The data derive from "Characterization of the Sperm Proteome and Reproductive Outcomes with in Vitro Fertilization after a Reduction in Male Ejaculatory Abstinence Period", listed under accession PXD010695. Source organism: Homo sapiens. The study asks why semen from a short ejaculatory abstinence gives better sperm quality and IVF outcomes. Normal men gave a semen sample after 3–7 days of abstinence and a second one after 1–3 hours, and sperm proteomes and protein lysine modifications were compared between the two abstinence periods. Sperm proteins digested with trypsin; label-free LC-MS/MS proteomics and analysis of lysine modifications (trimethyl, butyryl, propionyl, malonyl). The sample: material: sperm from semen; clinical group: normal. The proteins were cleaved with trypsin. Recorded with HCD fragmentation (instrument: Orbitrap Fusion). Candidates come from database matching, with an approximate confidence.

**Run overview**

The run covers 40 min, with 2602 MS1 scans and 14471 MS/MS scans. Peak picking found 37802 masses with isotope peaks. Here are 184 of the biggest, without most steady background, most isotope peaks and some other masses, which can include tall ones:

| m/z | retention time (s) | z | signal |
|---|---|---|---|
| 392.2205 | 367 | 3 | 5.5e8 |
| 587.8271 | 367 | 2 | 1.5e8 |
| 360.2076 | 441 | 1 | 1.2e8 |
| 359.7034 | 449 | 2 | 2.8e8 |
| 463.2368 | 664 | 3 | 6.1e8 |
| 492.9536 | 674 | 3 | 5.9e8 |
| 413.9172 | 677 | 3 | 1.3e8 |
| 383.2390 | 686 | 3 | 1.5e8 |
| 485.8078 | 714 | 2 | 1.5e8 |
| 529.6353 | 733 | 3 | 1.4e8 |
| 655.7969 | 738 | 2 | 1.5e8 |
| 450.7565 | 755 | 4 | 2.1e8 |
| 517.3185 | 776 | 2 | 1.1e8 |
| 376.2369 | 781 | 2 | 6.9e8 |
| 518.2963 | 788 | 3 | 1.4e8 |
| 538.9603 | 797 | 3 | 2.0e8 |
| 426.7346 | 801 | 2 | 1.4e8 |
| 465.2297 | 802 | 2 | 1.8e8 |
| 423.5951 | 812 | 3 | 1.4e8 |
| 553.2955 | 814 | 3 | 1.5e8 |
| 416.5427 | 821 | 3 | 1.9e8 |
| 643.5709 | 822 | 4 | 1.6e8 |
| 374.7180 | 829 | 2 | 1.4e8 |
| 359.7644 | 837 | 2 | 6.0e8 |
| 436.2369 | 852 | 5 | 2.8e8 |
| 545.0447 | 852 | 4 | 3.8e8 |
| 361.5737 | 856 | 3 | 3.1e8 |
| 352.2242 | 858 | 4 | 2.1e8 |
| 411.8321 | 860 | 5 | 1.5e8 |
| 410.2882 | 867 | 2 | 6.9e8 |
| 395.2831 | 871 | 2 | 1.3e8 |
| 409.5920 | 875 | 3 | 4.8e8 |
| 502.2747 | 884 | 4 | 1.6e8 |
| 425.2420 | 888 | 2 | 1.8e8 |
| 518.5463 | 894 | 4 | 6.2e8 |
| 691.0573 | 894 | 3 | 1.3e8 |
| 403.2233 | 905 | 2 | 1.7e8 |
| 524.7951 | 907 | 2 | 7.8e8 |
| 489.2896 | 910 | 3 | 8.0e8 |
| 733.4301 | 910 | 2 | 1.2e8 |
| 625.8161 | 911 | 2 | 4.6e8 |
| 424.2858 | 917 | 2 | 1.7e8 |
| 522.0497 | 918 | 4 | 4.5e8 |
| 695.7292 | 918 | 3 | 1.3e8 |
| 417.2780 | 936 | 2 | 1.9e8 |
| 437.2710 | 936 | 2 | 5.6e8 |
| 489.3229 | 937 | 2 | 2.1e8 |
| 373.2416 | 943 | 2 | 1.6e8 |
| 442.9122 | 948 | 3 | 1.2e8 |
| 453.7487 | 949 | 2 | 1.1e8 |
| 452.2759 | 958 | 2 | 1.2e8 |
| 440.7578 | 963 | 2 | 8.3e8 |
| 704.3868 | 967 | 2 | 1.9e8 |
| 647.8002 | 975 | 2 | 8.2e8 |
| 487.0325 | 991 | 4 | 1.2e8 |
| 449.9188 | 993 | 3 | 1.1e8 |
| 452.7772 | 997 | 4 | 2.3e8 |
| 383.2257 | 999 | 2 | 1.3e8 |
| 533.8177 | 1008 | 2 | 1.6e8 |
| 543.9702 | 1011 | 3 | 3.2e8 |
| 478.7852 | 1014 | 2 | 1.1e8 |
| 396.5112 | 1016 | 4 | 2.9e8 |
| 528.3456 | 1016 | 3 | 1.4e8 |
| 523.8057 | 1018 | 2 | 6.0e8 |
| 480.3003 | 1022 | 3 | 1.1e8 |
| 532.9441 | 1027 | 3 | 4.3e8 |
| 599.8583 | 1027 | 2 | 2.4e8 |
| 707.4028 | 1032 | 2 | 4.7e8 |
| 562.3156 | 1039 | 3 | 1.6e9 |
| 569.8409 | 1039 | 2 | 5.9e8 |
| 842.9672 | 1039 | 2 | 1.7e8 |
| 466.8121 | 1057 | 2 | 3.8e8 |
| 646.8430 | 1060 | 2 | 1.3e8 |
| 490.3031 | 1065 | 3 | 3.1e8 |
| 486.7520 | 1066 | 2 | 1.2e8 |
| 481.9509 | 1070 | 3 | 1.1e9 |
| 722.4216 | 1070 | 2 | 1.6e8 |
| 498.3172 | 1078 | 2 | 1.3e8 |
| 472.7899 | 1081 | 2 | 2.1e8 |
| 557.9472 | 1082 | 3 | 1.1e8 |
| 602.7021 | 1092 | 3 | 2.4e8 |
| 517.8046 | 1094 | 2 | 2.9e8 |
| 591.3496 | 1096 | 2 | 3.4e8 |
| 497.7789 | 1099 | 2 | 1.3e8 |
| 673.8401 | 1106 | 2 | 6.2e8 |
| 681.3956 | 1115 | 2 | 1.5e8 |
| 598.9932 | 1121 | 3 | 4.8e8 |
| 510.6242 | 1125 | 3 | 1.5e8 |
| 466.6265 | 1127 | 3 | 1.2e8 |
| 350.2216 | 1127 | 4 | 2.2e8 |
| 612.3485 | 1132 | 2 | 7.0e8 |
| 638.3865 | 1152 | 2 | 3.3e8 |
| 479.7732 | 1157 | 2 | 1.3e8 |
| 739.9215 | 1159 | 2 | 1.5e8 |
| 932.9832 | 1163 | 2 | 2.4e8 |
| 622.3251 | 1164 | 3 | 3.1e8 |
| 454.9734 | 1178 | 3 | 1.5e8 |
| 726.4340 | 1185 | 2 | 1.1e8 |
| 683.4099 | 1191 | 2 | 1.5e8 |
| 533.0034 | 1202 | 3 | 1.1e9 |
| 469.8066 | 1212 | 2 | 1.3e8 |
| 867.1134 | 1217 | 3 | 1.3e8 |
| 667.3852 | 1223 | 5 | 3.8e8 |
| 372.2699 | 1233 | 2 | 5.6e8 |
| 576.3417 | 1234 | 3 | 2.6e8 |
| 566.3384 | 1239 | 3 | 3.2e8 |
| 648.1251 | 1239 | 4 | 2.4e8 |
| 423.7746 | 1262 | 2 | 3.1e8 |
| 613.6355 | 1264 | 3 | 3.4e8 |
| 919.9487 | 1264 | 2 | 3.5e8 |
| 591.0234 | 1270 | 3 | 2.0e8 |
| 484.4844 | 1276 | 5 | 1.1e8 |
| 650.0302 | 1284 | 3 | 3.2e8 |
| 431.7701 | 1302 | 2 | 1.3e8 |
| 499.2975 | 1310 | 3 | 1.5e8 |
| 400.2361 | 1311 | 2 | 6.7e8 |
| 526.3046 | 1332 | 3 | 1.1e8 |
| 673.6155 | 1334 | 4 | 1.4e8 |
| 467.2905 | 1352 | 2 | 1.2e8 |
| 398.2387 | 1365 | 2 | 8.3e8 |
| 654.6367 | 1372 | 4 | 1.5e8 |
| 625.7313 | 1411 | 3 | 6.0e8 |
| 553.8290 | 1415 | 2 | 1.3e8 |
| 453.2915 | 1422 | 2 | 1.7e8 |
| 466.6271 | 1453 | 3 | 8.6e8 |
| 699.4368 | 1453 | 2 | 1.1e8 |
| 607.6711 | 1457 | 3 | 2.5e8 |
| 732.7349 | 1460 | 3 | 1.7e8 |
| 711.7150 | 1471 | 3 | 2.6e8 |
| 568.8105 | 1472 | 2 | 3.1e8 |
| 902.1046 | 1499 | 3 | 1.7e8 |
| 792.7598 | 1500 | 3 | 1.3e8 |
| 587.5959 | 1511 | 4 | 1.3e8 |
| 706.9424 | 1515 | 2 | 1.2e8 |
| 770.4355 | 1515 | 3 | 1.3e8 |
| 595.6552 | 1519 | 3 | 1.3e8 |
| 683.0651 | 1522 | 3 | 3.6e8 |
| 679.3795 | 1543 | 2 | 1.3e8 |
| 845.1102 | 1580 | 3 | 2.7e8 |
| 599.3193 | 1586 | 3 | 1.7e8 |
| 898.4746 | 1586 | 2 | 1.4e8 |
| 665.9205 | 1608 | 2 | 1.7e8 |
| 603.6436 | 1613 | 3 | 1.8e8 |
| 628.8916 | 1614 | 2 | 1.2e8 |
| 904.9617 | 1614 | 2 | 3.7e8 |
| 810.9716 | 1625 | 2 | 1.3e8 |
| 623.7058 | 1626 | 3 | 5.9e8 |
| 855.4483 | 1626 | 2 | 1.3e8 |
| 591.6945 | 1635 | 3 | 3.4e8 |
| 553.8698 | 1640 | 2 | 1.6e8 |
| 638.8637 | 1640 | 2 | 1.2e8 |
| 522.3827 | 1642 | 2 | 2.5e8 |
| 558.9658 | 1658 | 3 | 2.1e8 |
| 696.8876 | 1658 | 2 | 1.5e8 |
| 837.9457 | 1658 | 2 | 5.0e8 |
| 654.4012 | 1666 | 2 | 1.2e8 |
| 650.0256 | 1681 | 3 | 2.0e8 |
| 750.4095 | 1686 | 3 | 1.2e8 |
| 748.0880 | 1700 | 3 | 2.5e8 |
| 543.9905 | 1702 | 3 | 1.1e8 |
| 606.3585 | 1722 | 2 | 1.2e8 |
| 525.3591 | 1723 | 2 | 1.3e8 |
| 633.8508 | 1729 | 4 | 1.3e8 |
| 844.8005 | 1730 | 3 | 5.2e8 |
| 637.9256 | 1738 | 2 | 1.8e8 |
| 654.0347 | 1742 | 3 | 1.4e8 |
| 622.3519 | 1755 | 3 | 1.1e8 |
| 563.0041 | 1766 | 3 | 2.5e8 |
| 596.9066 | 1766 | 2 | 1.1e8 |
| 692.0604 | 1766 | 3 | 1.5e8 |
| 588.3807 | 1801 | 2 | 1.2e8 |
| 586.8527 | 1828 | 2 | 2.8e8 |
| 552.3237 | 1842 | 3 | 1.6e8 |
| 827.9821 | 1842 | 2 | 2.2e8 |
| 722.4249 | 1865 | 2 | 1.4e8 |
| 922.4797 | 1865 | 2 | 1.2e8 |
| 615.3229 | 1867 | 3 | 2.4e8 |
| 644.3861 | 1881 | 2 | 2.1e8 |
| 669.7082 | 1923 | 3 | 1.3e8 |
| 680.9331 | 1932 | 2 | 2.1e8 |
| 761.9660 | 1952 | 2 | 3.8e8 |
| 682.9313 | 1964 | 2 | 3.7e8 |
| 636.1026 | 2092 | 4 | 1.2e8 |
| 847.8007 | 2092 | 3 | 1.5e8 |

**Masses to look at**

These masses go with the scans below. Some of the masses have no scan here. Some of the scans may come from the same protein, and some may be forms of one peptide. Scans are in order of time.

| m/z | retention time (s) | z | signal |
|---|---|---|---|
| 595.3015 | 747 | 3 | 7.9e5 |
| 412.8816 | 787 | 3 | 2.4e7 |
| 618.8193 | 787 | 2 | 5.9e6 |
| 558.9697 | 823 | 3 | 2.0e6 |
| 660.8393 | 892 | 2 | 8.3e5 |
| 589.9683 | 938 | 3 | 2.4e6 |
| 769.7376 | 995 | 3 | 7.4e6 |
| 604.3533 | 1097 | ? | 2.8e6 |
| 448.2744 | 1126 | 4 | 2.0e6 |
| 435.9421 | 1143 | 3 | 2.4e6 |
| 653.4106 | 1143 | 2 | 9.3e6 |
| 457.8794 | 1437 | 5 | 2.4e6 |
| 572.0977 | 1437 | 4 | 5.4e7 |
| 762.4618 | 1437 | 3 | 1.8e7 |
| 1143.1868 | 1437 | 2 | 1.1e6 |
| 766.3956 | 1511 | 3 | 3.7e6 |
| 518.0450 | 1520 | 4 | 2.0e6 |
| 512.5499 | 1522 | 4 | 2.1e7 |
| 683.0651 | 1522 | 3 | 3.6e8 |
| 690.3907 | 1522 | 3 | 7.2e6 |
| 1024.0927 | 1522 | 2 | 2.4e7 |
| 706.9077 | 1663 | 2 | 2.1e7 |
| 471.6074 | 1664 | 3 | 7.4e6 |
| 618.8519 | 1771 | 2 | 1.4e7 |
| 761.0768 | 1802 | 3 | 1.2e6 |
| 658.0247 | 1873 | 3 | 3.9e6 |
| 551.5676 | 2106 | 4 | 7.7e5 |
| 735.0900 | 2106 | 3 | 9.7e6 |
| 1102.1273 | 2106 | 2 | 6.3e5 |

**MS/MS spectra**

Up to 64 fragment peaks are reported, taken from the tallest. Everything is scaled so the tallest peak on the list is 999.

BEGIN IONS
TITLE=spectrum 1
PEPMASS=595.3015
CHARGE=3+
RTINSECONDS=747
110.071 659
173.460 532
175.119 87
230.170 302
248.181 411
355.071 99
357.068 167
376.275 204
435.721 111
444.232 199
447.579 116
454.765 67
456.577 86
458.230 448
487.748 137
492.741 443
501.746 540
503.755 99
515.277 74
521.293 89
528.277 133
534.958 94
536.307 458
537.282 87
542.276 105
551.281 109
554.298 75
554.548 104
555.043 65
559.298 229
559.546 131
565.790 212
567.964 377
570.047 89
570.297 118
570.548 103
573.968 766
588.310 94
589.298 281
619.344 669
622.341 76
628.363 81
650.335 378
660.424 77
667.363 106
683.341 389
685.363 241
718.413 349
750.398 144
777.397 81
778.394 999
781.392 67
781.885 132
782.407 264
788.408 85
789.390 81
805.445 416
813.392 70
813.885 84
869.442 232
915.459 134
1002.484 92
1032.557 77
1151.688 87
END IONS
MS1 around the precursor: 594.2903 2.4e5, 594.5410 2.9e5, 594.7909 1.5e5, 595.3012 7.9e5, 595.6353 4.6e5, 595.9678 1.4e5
Call: (+229.16)-YQEQHSVM(+15.99)C(+57.02)K(+229.16)
Certainty: confident, 99%
Ion assignments: Imm-H 110.071; tag ion 230.170; y1 376.275; b5^2 458.230; b6-H2O^2 492.741; b6^2 501.746; y6^2 503.755; b2 521.293; y2 536.307; b7-H2O^2 542.276; b7^2 551.281; prec-CH4SO^3 573.968; prec-H2O^3 589.298; y3-CH4SO 619.344; a3 622.341; b3 650.335; y3 683.341; y4-CH4SO 718.413; a4 750.398; b4 778.394; y4 782.407; y5-CH4SO 805.445; y5 869.442; b5 915.459; b6 1002.484

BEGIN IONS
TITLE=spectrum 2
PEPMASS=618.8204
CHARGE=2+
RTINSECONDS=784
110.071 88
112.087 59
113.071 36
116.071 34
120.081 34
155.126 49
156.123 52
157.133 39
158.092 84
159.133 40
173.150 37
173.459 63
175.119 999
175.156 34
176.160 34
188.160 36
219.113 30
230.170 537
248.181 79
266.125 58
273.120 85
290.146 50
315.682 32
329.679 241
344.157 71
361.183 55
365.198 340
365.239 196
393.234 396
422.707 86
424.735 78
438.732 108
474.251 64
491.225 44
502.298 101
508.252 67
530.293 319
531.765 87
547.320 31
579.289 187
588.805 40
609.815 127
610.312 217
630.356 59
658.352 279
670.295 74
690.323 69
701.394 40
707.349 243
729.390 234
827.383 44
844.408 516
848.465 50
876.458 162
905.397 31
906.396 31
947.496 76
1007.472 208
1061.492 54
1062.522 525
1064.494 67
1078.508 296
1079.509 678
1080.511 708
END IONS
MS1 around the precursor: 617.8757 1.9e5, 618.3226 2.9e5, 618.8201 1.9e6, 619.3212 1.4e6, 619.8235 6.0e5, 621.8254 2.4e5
Call: (+229.16)-YHQAFADR
Certainty: confident, 99%
Ion assignments: Imm-H 110.071; Imm-R-NH3 112.087; Imm-F 120.081; y1-NH3 158.092; y1 175.119; internal-AF 219.113; tag ion 230.170; internal-HQ 266.125; y2-NH3 273.120; y2 290.146; y3-NH3 344.157; y3 361.183; b4^2 365.198; a1 365.239; b1 393.234; y7^2 422.707; b5^2 438.732; b6^2 474.251; y4-NH3 491.225; a2 502.298; y4 508.252; b2 530.293; b7^2 531.765; y5 579.289; prec-H2O^2 609.815; prec-NH3^2 610.312; a3 630.356; b3 658.352; y6-NH3 690.323; a4 701.394; y6 707.349; b4 729.390; y7-NH3 827.383; y7 844.408; a5 848.465; b5 876.458; b6 947.496; b7 1062.522

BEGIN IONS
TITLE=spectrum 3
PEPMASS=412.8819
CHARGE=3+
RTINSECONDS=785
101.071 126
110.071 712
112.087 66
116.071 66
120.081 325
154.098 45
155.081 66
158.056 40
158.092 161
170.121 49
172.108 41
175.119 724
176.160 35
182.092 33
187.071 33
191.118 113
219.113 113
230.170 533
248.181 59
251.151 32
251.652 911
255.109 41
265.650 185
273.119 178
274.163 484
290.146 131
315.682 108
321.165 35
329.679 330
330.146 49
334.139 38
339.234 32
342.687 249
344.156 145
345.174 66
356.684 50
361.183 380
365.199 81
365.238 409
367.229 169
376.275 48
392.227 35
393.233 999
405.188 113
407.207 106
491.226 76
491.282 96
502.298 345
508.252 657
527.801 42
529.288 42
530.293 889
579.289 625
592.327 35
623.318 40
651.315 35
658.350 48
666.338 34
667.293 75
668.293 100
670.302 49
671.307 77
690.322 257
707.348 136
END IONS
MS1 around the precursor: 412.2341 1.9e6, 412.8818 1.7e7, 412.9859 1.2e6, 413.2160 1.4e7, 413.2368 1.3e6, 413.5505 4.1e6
Same neutral mass as scan 2, in a different charge state and at about the same time. Recurring here: that scan's b3, b4^2, y1, y2, y3, y4, y5 and y6.
Call: (+229.16)-YHQAFADR
Certainty: confident, 99%
Ion assignments: Imm-Q 101.071; Imm-H 110.071; Imm-R-NH3 112.087; Imm-F 120.081; y1-NH3 158.092; y1 175.119; internal-AD 187.071; internal-AF-CO 191.118; internal-AF 219.113; tag ion 230.170; b2^2 265.650; y2-NH3 273.119; y2 290.146; b3-NH3^2 321.165; b3^2 329.679; internal-FAD 334.139; y3-NH3 344.156; y6-H2O^2 345.174; b4-NH3^2 356.684; y3 361.183; b4^2 365.199; a1 365.238; b1 393.233; prec-NH3^3 407.207; y4-NH3 491.226; a2 502.298; y4 508.252; b2 530.293; y5 579.289; b3 658.350; y6-NH3 690.322; y6 707.348

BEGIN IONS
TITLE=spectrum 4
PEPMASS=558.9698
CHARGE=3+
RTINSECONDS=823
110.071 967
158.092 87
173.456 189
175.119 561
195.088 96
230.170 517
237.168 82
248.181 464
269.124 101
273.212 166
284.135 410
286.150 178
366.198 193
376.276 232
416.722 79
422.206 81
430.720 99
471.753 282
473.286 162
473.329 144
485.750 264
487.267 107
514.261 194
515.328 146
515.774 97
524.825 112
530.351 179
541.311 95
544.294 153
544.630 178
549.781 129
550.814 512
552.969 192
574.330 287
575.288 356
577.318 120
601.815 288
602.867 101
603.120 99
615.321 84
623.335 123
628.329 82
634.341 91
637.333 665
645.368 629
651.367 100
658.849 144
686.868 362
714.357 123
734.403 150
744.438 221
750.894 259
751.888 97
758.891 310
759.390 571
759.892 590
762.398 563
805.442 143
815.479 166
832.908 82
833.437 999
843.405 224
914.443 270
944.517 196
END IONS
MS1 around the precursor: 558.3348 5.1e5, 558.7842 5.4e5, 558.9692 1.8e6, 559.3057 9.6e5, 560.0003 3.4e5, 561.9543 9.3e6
Call: (+229.16)-ETDREAVATAVQR
Certainty: confident, 99%
Ion assignments: y1-NH3 158.092; y1 175.119; tag ion 230.170; y2-NH3 286.150; b4^2 366.198; b5-NH3^2 422.206; b5^2 430.720; y4 473.286; b7^2 515.774; y10^2 550.814; prec-H2O^3 552.969; y5 574.330; b3 575.288; b9^2 601.815; b10-H2O^2 628.329; b10^2 637.333; y6 645.368; y12^2 658.849; b11^2 686.868; b4-NH3 714.357; y7 744.438; b12^2 750.894; y8 815.479; b5-NH3 843.405; b6-NH3 914.443; y9 944.517

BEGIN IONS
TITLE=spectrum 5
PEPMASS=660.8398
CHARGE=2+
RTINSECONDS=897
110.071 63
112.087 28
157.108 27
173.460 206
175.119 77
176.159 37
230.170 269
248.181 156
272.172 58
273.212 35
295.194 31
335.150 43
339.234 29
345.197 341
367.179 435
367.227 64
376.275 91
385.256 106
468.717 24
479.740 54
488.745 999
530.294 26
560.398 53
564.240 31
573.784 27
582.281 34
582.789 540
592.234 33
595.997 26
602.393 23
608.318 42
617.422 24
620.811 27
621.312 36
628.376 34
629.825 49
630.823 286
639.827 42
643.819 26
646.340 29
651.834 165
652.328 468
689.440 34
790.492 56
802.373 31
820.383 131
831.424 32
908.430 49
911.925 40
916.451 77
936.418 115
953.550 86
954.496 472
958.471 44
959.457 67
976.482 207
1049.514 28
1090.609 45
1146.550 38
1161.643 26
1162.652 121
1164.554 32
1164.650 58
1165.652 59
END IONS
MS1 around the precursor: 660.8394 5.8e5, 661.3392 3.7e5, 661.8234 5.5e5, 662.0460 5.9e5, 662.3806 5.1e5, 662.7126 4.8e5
Call: no confident match

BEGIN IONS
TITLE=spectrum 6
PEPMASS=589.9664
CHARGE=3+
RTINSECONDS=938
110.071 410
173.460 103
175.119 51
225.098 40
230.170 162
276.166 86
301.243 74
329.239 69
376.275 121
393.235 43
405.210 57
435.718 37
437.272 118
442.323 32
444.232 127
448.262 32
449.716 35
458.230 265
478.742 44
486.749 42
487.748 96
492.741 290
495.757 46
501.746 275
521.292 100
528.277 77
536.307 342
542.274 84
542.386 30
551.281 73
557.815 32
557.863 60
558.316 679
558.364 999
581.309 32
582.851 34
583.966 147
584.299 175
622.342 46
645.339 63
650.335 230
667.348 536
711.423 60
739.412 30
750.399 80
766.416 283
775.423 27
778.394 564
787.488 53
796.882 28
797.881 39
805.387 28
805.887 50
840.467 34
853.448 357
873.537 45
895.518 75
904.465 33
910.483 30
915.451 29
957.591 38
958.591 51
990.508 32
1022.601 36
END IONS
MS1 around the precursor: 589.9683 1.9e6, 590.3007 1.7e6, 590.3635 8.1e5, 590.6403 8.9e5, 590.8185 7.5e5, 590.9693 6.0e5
Relative to scan 1, the neutral mass is about 16.01 Da lighter. Shared peaks include that scan's b3, b4, b5, b5^2, b6^2, b7^2, y1 and y2. Moved by the same mass, divided by the ion's charge: that scan's y3 to 667.348, y4 to 766.416, y5 to 853.448, y6^2 to 495.757.
Call: (+229.16)-YQEQHSVMC(+57.02)K(+229.16)
Certainty: confident, 99%
Ion assignments: Imm-H 110.071; internal-HS 225.098; tag ion 230.170; y1 376.275; b1 393.235; b5-NH3^2 449.716; b5^2 458.230; y6-H2O^2 486.749; b6-H2O^2 492.741; y6^2 495.757; b6^2 501.746; b2 521.292; y2 536.307; b7-H2O^2 542.274; b7^2 551.281; prec-H2O^3 583.966; prec-NH3^3 584.299; a3 622.342; b3 650.335; y3 667.348; a4 750.399; y4 766.416; b4 778.394; y5 853.448; b5 915.451; y6 990.508

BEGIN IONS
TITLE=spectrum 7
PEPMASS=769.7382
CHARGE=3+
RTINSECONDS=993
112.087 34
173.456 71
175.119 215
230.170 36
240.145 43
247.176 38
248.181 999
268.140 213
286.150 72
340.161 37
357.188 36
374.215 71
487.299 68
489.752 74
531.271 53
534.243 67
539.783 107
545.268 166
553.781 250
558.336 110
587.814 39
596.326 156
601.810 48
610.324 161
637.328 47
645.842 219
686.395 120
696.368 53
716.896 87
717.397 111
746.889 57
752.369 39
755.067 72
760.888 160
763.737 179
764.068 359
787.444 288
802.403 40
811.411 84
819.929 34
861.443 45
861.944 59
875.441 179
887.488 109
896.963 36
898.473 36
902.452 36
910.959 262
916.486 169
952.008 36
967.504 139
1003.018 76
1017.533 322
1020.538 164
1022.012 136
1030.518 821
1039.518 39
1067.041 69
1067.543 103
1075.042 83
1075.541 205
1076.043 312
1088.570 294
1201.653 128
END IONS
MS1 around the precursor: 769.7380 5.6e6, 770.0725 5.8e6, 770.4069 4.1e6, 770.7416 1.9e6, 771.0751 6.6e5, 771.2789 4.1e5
Call: (+229.16)-QRHESQ(-17.03)QLATETQALAQR
Certainty: doubtful, 35%
Could also be: (+229.16)-Q(-17.03)RHESQQLATETQALAQR, doubtful, 35%
Too few site-determining ions to place the modification firmly.
Ion assignments, assuming the first: Imm-R-NH3 112.087; y1 175.119; tag ion 230.170; y2-NH3 286.150; y3-NH3 357.188; y3 374.215; y4 487.299; b6^2 489.752; b7-NH3^2 545.268; b7^2 553.781; y5 558.336; b8-NH3^2 601.810; b8^2 610.324; b9-NH3^2 637.328; b9^2 645.842; y6 686.395; b10^2 696.368; b11-NH3^2 752.369; b11^2 760.888; prec-H2O^3 763.737; prec-NH3^3 764.068; y7 787.444; b12-H2O^2 802.403; b12^2 811.411; b13^2 875.441; y8-H2O 898.473; b14-NH3^2 902.452; b14^2 910.959; y8 916.486; b15^2 967.504; b16^2 1003.018; y9 1017.533; b17^2 1067.041; b17^2 M+1 1067.543; y10 1088.570; y11 1201.653

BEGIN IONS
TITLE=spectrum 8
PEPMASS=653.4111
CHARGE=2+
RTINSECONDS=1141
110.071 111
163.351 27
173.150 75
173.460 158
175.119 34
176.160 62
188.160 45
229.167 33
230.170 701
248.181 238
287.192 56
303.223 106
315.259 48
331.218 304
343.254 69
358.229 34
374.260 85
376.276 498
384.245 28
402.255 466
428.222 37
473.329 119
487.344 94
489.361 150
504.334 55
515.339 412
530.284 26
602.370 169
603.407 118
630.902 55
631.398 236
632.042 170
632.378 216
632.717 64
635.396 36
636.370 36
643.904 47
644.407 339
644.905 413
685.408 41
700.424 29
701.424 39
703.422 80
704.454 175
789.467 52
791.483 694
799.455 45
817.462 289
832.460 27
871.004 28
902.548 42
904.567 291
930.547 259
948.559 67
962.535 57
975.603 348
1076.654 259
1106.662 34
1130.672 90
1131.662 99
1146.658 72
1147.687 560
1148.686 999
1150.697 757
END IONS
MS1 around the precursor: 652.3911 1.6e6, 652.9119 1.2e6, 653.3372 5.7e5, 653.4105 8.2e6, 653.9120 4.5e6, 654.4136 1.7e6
Call: (+229.16)-TAISTNIK(+229.16)
Certainty: confident, 99%
Ion assignments: tag ion 230.170; a1 303.223; b1 331.218; a2 374.260; y1 376.276; b2-H2O 384.245; b2 402.255; a3 487.344; y2 489.361; b3 515.339; b4 602.370; y3 603.407; prec-H2O^2 644.407; prec-H2O^2 M+1 644.905; b5-H2O 685.408; b5 703.422; y4 704.454; a6 789.467; y5 791.483; b6-H2O 799.455; b6 817.462; a7 902.548; y6 904.567; b7 930.547; y7 975.603

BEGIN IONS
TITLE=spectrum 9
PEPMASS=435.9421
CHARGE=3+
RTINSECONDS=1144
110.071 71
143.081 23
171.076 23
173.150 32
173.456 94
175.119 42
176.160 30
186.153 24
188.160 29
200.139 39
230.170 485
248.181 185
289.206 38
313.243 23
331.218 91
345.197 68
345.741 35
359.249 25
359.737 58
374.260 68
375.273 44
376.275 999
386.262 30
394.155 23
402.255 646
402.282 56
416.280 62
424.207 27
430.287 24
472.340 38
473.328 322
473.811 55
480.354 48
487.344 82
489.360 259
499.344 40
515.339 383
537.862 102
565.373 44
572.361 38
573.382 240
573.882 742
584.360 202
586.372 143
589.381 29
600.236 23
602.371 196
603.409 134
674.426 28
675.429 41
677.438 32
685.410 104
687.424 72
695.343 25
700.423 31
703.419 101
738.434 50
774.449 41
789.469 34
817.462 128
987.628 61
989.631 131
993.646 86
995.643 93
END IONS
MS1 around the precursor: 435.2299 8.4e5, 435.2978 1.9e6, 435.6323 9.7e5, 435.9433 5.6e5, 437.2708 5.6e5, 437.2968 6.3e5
The same neutral mass as scan 8, in a different charge state and at about the same time. Shared peaks include that scan's b1, b2, b3, b4, b5, b6, y1 and y2.
Call: (+229.16)-TAISTNIK(+229.16)
Certainty: confident, 99%
Ion assignments: tag ion 230.170; b1 331.218; y1-NH3 359.249; a2 374.260; y1 376.275; b2 402.255; a3 487.344; y2 489.360; b3 515.339; b4-H2O 584.360; y3-NH3 586.372; b4 602.371; a5 675.429; b5-H2O 685.410; y4-NH3 687.424; b5 703.419; y5-NH3 774.449; a6 789.469; b6 817.462

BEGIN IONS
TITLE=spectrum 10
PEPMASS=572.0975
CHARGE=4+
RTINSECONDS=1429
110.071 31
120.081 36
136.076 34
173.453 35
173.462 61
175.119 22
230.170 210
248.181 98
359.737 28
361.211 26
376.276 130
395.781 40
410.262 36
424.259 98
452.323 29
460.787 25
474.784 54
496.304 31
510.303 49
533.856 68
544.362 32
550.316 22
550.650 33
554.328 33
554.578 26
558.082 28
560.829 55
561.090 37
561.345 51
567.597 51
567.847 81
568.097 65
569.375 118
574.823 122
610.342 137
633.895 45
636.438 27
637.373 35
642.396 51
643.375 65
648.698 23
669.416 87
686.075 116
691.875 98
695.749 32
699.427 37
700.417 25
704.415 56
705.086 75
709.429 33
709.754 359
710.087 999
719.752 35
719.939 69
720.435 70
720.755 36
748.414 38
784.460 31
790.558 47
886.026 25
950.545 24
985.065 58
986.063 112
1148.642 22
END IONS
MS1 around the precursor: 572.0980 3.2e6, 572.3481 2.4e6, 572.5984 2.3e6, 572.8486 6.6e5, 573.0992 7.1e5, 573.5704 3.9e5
Call: (+229.16)-MK(+229.16)ETAEAYLGK(+229.16)K(+229.16)
Certainty: confident, 99%
Ion assignments: Imm-Y 136.076; tag ion 230.170; b2^2 359.737; b1 361.211; y1 376.276; y3^2 395.781; b3^2 424.259; y4^2 452.323; b4^2 474.784; b5^2 510.303; y5^2 533.856; prec-H2O^4 567.597; prec-NH3^4 567.847; prec-NH3^4 M+1 568.097; y6^2 569.375; b6^2 574.823; b7^2 610.342; y7^2 633.895; b11^3 637.373; y11^3 642.396; y8^2 669.416; b8^2 691.875; y9^2 719.939; y9^2 M+1 720.435; b9^2 748.414; y10^2 784.460; y3 790.558; b6 1148.642

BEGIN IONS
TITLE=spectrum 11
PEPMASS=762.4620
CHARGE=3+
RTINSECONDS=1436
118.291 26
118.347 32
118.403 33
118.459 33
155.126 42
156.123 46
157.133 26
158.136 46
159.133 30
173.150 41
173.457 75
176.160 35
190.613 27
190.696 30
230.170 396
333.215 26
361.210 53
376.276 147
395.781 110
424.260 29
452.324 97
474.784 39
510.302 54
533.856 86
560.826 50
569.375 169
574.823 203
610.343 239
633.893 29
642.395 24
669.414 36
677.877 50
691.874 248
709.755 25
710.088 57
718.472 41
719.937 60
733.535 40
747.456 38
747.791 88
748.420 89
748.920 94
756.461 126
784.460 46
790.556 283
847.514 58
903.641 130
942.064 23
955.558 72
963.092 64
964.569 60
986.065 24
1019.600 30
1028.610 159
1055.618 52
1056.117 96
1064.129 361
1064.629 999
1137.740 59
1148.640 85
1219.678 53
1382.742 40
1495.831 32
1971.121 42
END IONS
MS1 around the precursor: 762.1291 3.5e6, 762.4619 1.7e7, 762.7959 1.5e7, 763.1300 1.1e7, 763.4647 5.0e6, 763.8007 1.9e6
The same neutral mass as scan 10, at another charge and at about the same time. Shared peaks include scan 10's y4^2, y5^2, y6^2, y7^2, y8^2, y9^2, y10^2 and y11^3.
Call: (+229.16)-MK(+229.16)ETAEAYLGK(+229.16)K(+229.16)
Certainty: confident, 99%
Ion assignments: tag ion 230.170; a1 333.215; b1 361.210; y1 376.276; y3^2 395.781; b3^2 424.260; y4^2 452.324; b4^2 474.784; b5^2 510.302; y5^2 533.856; y6^2 569.375; b6^2 574.823; b7^2 610.343; y7^2 633.893; y11^3 642.395; y8^2 669.414; b8^2 691.874; b2 718.472; y9^2 719.937; y2 733.535; b9^2 748.420; b9^2 M+1 748.920; prec-H2O^3 756.461; y10^2 784.460; y3 790.556; b3 847.514; y4 903.641; b11^2 955.558; y11^2 963.092; b5 1019.600; y6 1137.740; b6 1148.640; b7 1219.678; b8 1382.742; b9 1495.831

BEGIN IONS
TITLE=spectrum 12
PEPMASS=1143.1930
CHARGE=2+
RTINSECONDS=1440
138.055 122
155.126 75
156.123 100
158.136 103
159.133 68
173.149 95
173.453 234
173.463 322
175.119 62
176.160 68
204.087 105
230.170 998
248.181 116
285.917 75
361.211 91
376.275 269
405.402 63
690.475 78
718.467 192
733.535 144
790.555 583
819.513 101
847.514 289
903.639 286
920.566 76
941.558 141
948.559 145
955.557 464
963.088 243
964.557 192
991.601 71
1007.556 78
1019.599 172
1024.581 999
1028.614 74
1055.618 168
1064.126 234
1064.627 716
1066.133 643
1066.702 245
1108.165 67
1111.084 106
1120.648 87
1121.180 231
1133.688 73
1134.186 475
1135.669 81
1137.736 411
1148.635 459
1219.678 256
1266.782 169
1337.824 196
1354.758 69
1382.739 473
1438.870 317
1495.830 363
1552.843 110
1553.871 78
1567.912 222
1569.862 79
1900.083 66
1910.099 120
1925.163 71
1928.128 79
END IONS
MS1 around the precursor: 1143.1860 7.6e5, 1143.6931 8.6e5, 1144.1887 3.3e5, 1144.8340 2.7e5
The same neutral mass as scan 11, at another charge and at about the same time. Recurring here: scan 11's b9, b11^2, y1, y2, y3, y4, y6 and y11^2.
Call: (+229.16)-MK(+229.16)ETAEAYLGK(+229.16)K(+229.16)
Certainty: confident, 99%
Ion assignments: tag ion 230.170; b1 361.211; y1 376.275; a2 690.475; b2 718.467; y2 733.535; y3 790.555; a3 819.513; b3 847.514; y4 903.639; a4 920.566; b4 948.559; b11^2 955.557; y11^2 963.088; a5 991.601; b5 1019.599; y5 1066.702; a6 1120.648; prec-H2O^2 1134.186; y6 1137.736; b6 1148.635; b7 1219.678; y7 1266.782; y8 1337.824; b8 1382.739; y9 1438.870; b9 1495.830; b10 1552.843; y10 1567.912; b11 1910.099; y11 1925.163

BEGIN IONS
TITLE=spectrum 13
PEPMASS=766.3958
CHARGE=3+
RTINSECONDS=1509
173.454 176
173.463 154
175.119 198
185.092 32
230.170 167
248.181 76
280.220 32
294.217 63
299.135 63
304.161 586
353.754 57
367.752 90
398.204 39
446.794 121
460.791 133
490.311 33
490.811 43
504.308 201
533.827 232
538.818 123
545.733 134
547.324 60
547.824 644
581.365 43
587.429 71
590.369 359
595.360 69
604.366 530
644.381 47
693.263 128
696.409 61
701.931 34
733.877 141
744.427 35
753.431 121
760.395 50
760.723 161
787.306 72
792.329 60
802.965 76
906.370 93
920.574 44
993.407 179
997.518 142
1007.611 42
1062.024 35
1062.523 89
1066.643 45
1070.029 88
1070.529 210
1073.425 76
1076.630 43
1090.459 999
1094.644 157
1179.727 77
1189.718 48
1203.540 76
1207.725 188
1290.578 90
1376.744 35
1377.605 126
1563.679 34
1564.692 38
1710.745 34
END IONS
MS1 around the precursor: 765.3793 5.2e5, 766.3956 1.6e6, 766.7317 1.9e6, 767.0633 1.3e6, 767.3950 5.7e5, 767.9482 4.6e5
Call: (+229.16)-K(+229.16)FWSSLPSNVC(+57.02)NDER
Certainty: confident, 99%
Ion assignments: y1 175.119; internal-PS 185.092; tag ion 230.170; b1^2 294.217; internal-PSN 299.135; y2 304.161; b2^2 367.752; internal-PSNV 398.204; b3^2 460.791; b4^2 504.308; b5-H2O^2 538.818; y9^2 545.733; b5^2 547.824; b1 587.429; b6-H2O^2 595.360; b6^2 604.366; b7-NH3^2 644.381; y5 693.263; b8^2 696.409; b9-H2O^2 744.427; b9^2 753.431; prec-H2O^3 760.395; prec-NH3^3 760.723; y6 792.329; b10^2 802.965; y7 906.370; b3 920.574; y8 993.407; b13^2 997.518; b4 1007.611; a5 1066.643; y9-NH3 1073.425; b5-H2O 1076.630; y9 1090.459; b5 1094.644; a6 1179.727; b6-H2O 1189.718; y10 1203.540; b6 1207.725; y11 1290.578; y12 1377.605; y13 1563.679; y13 M+1 1564.692; y14 1710.745

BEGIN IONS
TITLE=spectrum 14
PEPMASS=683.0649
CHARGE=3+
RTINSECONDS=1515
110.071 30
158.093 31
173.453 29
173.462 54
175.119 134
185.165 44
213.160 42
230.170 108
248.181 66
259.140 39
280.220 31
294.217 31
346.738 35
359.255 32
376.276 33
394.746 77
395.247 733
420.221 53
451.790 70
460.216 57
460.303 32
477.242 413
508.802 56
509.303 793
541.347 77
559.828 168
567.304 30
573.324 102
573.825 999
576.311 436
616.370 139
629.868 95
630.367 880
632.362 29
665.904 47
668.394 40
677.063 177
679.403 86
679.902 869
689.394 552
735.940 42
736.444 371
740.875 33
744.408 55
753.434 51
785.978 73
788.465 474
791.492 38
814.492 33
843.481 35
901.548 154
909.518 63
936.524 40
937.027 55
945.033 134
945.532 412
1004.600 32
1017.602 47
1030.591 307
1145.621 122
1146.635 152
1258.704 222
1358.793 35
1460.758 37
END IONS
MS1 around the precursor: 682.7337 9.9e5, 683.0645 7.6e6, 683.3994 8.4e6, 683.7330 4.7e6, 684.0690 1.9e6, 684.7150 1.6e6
Call: (+229.16)-K(+229.16)SDIDEIVLVGGSTR
Certainty: confident, 99%
Ion assignments: y1-NH3 158.093; y1 175.119; internal-IV-CO 185.165; internal-IV 213.160; tag ion 230.170; y2-NH3 259.140; b1^2 294.217; b3^2 395.247; y4 420.221; b4^2 451.790; y5-NH3 460.216; y5 477.242; b5^2 509.303; b6^2 573.825; y6 576.311; b7^2 630.367; prec-H2O^3 677.063; b8^2 679.902; y7 689.394; b9^2 736.444; b10^2 785.978; y8 788.465; b11^2 814.492; y9 901.548; b5 1017.602; y10 1030.591; y11 1145.621; b6 1146.635; y12 1258.704; b8 1358.793; y14 1460.758

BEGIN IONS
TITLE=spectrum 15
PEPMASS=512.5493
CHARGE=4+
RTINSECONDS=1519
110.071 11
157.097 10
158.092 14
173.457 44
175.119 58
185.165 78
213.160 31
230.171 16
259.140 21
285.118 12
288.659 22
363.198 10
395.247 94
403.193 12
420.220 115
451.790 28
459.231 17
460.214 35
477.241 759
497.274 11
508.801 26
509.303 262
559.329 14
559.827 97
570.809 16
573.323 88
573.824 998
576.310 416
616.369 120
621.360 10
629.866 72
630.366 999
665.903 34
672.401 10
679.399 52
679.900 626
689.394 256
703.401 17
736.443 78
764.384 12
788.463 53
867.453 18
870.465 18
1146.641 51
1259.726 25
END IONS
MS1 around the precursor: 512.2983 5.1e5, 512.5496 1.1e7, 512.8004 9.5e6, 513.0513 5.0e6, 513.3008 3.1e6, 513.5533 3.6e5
Same neutral mass as scan 14, at another charge and at about the same time. The peaks in common include that scan's b8^2, b9^2, y1, y4, y5, y6, y7 and y8.
Call: (+229.16)-K(+229.16)SDIDEIVLVGGSTR
Certainty: confident, 99%
Ion assignments: internal-VG 157.097; y1-NH3 158.092; y1 175.119; internal-IV-CO 185.165; internal-IV 213.160; tag ion 230.171; y2-NH3 259.140; y6^2 288.659; y3 363.198; b3^2 395.247; y4-NH3 403.193; y4 420.220; b4^2 451.790; y5-H2O 459.231; y5-NH3 460.214; y5 477.241; b5^2 509.303; b6^2 573.824; y6 576.310; b7-H2O^2 621.360; b7^2 630.366; b8^2 679.900; y7 689.394; b9^2 736.443; y8 788.463; b6 1146.641; b7 1259.726

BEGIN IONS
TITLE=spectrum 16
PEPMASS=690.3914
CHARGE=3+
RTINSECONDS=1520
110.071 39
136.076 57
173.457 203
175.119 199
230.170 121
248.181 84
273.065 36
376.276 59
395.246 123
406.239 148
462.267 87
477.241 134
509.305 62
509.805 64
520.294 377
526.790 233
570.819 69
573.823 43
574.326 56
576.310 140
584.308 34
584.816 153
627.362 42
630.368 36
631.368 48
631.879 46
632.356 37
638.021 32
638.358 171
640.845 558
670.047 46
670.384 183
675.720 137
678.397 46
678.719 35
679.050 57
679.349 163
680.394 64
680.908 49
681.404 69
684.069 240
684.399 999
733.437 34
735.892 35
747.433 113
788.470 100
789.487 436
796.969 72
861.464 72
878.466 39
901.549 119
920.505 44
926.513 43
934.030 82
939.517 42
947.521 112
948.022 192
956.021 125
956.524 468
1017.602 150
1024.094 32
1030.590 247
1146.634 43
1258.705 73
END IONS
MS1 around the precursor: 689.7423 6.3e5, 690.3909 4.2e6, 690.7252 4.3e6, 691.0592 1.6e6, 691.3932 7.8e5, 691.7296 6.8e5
Call: unknown

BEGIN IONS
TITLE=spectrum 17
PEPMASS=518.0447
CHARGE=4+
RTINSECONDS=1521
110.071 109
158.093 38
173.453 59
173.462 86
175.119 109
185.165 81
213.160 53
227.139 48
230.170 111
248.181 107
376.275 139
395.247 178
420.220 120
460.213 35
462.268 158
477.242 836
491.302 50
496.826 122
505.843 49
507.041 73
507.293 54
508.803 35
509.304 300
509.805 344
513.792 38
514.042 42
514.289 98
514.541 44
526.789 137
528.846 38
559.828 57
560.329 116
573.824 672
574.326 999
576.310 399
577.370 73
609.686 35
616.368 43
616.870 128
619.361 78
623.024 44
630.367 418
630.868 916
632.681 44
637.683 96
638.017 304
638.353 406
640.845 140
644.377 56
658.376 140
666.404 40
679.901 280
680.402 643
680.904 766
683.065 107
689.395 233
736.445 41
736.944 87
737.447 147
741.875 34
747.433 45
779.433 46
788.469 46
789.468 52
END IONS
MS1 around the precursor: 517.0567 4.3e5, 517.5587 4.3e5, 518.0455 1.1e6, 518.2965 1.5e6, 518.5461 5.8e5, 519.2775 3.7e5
Call: unknown

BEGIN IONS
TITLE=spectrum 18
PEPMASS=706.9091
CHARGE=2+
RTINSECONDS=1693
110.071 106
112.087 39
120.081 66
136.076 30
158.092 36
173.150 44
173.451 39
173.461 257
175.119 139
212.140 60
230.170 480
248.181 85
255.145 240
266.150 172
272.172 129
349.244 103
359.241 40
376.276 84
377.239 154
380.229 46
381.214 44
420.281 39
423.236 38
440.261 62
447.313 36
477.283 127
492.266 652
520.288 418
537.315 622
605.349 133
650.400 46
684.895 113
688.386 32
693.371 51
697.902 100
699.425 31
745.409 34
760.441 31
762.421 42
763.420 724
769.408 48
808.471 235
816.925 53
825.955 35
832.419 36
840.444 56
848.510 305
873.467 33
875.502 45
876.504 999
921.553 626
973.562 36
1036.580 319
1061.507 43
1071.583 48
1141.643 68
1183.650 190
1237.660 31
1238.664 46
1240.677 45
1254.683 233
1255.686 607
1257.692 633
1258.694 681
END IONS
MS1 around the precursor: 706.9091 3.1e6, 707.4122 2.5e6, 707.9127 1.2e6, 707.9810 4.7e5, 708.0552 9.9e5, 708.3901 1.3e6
Call: (+229.16)-FDLTGIPPAPR
Certainty: confident, 99%
Ion assignments: Imm-R-NH3 112.087; Imm-F 120.081; y1-NH3 158.092; y1 175.119; tag ion 230.170; y2-NH3 255.145; internal-PPA 266.150; y2 272.172; a1 349.244; b1 377.239; y4-NH3 423.236; y4 440.261; b2 492.266; y5-NH3 520.288; y5 537.315; b3 605.349; y6 650.400; b4-H2O 688.386; prec-H2O^2 697.902; b5-H2O 745.409; b5 763.420; y8 808.471; a6 848.510; b6 876.504; y9 921.553; b7 973.562; y10 1036.580; b9 1141.643

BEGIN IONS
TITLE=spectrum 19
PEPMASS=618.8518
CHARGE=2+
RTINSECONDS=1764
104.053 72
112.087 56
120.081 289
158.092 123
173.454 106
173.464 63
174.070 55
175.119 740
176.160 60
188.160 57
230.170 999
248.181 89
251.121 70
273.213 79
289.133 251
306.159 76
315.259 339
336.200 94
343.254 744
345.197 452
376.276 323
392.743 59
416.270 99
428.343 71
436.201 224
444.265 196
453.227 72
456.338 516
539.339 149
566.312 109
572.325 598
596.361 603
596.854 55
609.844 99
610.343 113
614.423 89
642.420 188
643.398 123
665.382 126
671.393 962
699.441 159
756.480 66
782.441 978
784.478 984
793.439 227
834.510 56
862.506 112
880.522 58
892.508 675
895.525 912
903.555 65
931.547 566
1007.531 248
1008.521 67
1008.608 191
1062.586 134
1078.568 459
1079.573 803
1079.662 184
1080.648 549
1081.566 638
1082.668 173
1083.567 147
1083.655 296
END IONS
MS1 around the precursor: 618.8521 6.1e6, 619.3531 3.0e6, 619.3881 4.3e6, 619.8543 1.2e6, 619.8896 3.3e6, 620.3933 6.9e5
Call: (+229.16)-DVQVLFMR
Certainty: confident, 99%
Ion assignments: Imm-M 104.053; Imm-R-NH3 112.087; Imm-F 120.081; y1-NH3 158.092; y1 175.119; tag ion 230.170; y2-NH3 289.133; y2 306.159; b1 345.197; a2 416.270; y3-NH3 436.201; b2 444.265; y3 453.227; y4 566.312; b3 572.325; prec-H2O^2 609.844; prec-NH3^2 610.343; a4 643.398; y5 665.382; b4 671.393; a5 756.480; b5 784.478; y6 793.439; y7 892.508; a6 903.555; b6 931.547; b7 1062.586

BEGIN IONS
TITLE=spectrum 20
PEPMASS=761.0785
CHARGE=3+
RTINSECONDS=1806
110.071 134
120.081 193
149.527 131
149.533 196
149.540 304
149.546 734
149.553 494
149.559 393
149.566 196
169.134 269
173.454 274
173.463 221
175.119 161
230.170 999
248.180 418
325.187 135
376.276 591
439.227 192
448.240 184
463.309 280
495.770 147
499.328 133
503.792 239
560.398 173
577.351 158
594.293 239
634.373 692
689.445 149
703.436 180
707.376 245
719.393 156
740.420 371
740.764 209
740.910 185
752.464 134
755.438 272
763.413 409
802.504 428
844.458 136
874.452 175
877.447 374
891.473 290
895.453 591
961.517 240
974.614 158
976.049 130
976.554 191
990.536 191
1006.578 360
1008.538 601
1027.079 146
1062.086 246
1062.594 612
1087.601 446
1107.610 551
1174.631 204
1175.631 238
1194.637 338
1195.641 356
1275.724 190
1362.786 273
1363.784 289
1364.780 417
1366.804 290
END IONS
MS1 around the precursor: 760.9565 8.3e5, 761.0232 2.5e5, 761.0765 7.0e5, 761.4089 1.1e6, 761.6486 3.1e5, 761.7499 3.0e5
Call: (+229.16)-FGC(+57.02)ISTLVSPVQEGNSK(+229.16)
Certainty: confident, 99%
Ion assignments: Imm-F 120.081; tag ion 230.170; internal-PVQ 325.187; y1 376.276; y2 463.309; y7^2 495.770; y3 577.351; b3 594.293; y4 634.373; b4 707.376; y5 763.413; y6-NH3 874.452; b6-H2O 877.447; y6 891.473; b6 895.453; y7 990.536; b7 1008.538; y8 1087.601; b8 1107.610; y9 1174.631; y9 M+1 1175.631; b9 1194.637; b9 M+1 1195.641

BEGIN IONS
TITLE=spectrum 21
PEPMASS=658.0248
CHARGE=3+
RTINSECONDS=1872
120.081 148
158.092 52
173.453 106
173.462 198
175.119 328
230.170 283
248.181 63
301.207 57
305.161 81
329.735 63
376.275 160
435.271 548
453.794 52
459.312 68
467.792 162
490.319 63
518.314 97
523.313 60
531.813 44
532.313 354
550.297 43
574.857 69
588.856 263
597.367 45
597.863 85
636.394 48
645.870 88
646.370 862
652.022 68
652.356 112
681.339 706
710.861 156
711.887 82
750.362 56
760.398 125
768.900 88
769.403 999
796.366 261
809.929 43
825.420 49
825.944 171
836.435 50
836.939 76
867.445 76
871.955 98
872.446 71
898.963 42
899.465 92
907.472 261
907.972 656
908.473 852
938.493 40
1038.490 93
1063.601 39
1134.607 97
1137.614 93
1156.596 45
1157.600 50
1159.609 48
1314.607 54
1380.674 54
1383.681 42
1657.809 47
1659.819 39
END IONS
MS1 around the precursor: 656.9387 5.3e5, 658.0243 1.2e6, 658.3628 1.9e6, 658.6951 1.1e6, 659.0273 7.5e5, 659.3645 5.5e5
Call: (+229.16)-AK(+229.16)FEELN(+0.98)MDLFR
Certainty: confident, 99%
Ion assignments: Imm-F 120.081; y1-NH3 158.092; y1 175.119; tag ion 230.170; b1 301.207; y2-NH3 305.161; b2^2 329.735; y3 435.271; b4^2 467.792; b5-H2O^2 523.313; b5^2 532.313; y4 550.297; b6^2 588.856; b7^2 646.370; prec-H2O^3 652.022; prec-H2O^3 M+1 652.356; y5 681.339; b8^2 711.887; b9-H2O^2 760.398; b9^2 769.403; y6 796.366; b10^2 825.944; y11^2 836.435; y11^2 M+1 836.939; y8 1038.490; y10 1314.607

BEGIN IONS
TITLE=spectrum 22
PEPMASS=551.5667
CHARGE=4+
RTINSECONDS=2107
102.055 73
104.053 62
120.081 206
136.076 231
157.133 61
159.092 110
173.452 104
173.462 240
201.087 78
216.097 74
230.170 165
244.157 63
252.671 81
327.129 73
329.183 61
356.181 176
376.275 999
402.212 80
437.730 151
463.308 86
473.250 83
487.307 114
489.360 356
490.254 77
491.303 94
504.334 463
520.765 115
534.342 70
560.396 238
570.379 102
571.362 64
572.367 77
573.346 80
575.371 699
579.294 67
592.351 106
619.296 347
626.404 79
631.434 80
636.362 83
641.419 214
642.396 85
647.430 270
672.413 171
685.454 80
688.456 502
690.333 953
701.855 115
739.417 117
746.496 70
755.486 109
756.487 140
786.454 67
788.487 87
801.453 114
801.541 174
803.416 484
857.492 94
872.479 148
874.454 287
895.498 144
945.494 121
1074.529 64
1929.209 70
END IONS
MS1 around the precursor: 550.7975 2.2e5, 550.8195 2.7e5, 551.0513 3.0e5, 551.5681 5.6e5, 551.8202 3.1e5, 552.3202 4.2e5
Call: (+229.16)-EMEALAAETNLLLAQK(+229.16)
Certainty: confident, 99%
Ion assignments: Imm-E 102.055; Imm-M 104.053; internal-EA 201.087; internal-TN 216.097; tag ion 230.170; y2-NH3^2 244.157; y2^2 252.671; internal-TNL 329.183; y1 376.275; y2-NH3 487.307; b2 490.254; y2 504.334; y3 575.371; b3 619.296; y4 688.456; b4 690.333; y5 801.541; b5 803.416; b6 874.454; b7 945.494; b8 1074.529

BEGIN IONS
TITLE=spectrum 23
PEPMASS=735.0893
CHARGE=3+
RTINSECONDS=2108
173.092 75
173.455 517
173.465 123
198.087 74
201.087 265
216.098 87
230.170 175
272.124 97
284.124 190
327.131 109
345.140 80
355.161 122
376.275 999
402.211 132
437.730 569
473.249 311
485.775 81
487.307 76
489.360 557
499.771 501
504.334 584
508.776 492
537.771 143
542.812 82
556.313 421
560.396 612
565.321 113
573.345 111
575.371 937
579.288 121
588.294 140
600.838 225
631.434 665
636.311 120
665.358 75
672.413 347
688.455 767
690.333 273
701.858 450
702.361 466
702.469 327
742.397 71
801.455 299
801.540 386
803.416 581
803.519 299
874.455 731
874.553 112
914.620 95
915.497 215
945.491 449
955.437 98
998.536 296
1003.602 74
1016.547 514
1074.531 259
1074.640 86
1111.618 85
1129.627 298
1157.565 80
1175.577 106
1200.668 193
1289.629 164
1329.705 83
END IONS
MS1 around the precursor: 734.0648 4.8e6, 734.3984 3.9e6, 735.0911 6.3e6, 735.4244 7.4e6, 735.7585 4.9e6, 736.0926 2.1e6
The same neutral mass as scan 22, in a different charge state and at about the same time. Recurring here: scan 22's b6, b7, b8, y1, y2, y3, y4 and y5.
Call: (+229.16)-EMEALAAETNLLLAQK(+229.16)
Certainty: fairly confident, 90%
Ion assignments: tag ion 230.170; internal-AAE 272.124; internal-ETN-H2O 327.131; internal-ETN 345.140; y1 376.275; y2-NH3 487.307; y2 504.334; y3 575.371; y4 688.455; b4 690.333; y5 801.540; b5 803.416; b6 874.455; y6 914.620; b7 945.491; b8 1074.531; b9-H2O 1157.565; b9 1175.577; b10 1289.629
Apparently also in the isolation window: (+229.16)-ETLVENTIAEATAAAIK(+229.16), 3+, precursor 735.09. Ions: y2 489.360; y3 560.396; b3 573.345; y4 631.434; b4 672.413; y5 702.469; b5 801.455; y6 803.519; y7 874.553; b6 915.497; y8 1003.602; b7 1016.547; y9 1074.640; b8 1129.627; b9 1200.668; b10 1329.705

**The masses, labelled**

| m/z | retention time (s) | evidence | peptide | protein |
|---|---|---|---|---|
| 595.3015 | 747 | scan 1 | (+229.16)-YQEQHSVM(+15.99)C(+57.02)K(+229.16) | PEX19 |
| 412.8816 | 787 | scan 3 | (+229.16)-YHQAFADR | TEKT4 |
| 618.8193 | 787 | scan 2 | (+229.16)-YHQAFADR | TEKT4 |
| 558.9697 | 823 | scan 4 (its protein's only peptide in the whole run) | (+229.16)-ETDREAVATAVQR | EXOC3 (rests on one peptide) |
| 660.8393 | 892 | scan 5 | unassigned | - |
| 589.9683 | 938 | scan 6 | (+229.16)-YQEQHSVMC(+57.02)K(+229.16) | PEX19 |
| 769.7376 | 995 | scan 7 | (+229.16)-QRHESQ(-17.03)QLATETQALAQR (only a guess) | TEKT4, if the peptide is right |
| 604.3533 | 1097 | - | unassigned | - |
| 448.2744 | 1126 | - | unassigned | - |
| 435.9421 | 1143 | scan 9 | (+229.16)-TAISTNIK(+229.16) | OPLAH |
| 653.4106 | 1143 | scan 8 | (+229.16)-TAISTNIK(+229.16) | OPLAH |
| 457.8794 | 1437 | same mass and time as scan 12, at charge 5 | (+229.16)-MK(+229.16)ETAEAYLGK(+229.16)K(+229.16) | HSPA5 |
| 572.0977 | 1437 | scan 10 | (+229.16)-MK(+229.16)ETAEAYLGK(+229.16)K(+229.16) | HSPA5 |
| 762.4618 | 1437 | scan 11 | (+229.16)-MK(+229.16)ETAEAYLGK(+229.16)K(+229.16) | HSPA5 |
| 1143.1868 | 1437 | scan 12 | (+229.16)-MK(+229.16)ETAEAYLGK(+229.16)K(+229.16) | HSPA5 |
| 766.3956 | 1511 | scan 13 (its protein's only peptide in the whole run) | (+229.16)-K(+229.16)FWSSLPSNVC(+57.02)NDER | GPC4 (rests on one peptide) |
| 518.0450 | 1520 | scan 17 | unassigned | - |
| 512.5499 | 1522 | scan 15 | (+229.16)-K(+229.16)SDIDEIVLVGGSTR | HSPA5 |
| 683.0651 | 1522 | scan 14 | (+229.16)-K(+229.16)SDIDEIVLVGGSTR | HSPA5 |
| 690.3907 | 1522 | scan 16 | unassigned | - |
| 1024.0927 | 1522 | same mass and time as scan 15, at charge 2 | (+229.16)-K(+229.16)SDIDEIVLVGGSTR | HSPA5 |
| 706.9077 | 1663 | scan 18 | (+229.16)-FDLTGIPPAPR | HSPA5 (or a close relative) |
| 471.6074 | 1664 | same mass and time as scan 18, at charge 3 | (+229.16)-FDLTGIPPAPR | HSPA5 (or a close relative) |
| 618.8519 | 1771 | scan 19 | (+229.16)-DVQVLFMR | OPLAH |
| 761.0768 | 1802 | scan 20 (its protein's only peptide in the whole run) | (+229.16)-FGC(+57.02)ISTLVSPVQEGNSK(+229.16) | PARP9 (rests on one peptide) |
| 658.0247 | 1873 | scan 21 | (+229.16)-AK(+229.16)FEELN(+0.98)MDLFR | HSPA5 |
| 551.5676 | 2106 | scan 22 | (+229.16)-EMEALAAETNLLLAQK(+229.16) | TEKT4 |
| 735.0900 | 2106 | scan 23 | (+229.16)-EMEALAAETNLLLAQK(+229.16) | TEKT4 |
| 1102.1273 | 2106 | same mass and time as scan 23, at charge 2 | (+229.16)-EMEALAAETNLLLAQK(+229.16) | TEKT4 |

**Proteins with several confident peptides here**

- Scans 2, 3, 22 and 23: 2 peptides of Tektin-4 (TEKT4, Q8WW24). These scans cover residues 52-59 and 108-123 of its 435 residues. Scan 7 may belong here too.
- Scans 8, 9 and 19: 2 peptides of 5-oxoprolinase (OPLAH, O14841). These scans cover residues 262-269 and 759-766 of its 1288 residues.
- Scans 10, 11, 12, 14, 15, 18 and 21: 4 peptides of Endoplasmic reticulum chaperone BiP (HSPA5, P11021). These scans cover residues 153-164, 325-336, 353-367 and 482-492 of its 654 residues. 1 of the peptides could also come from a close relative.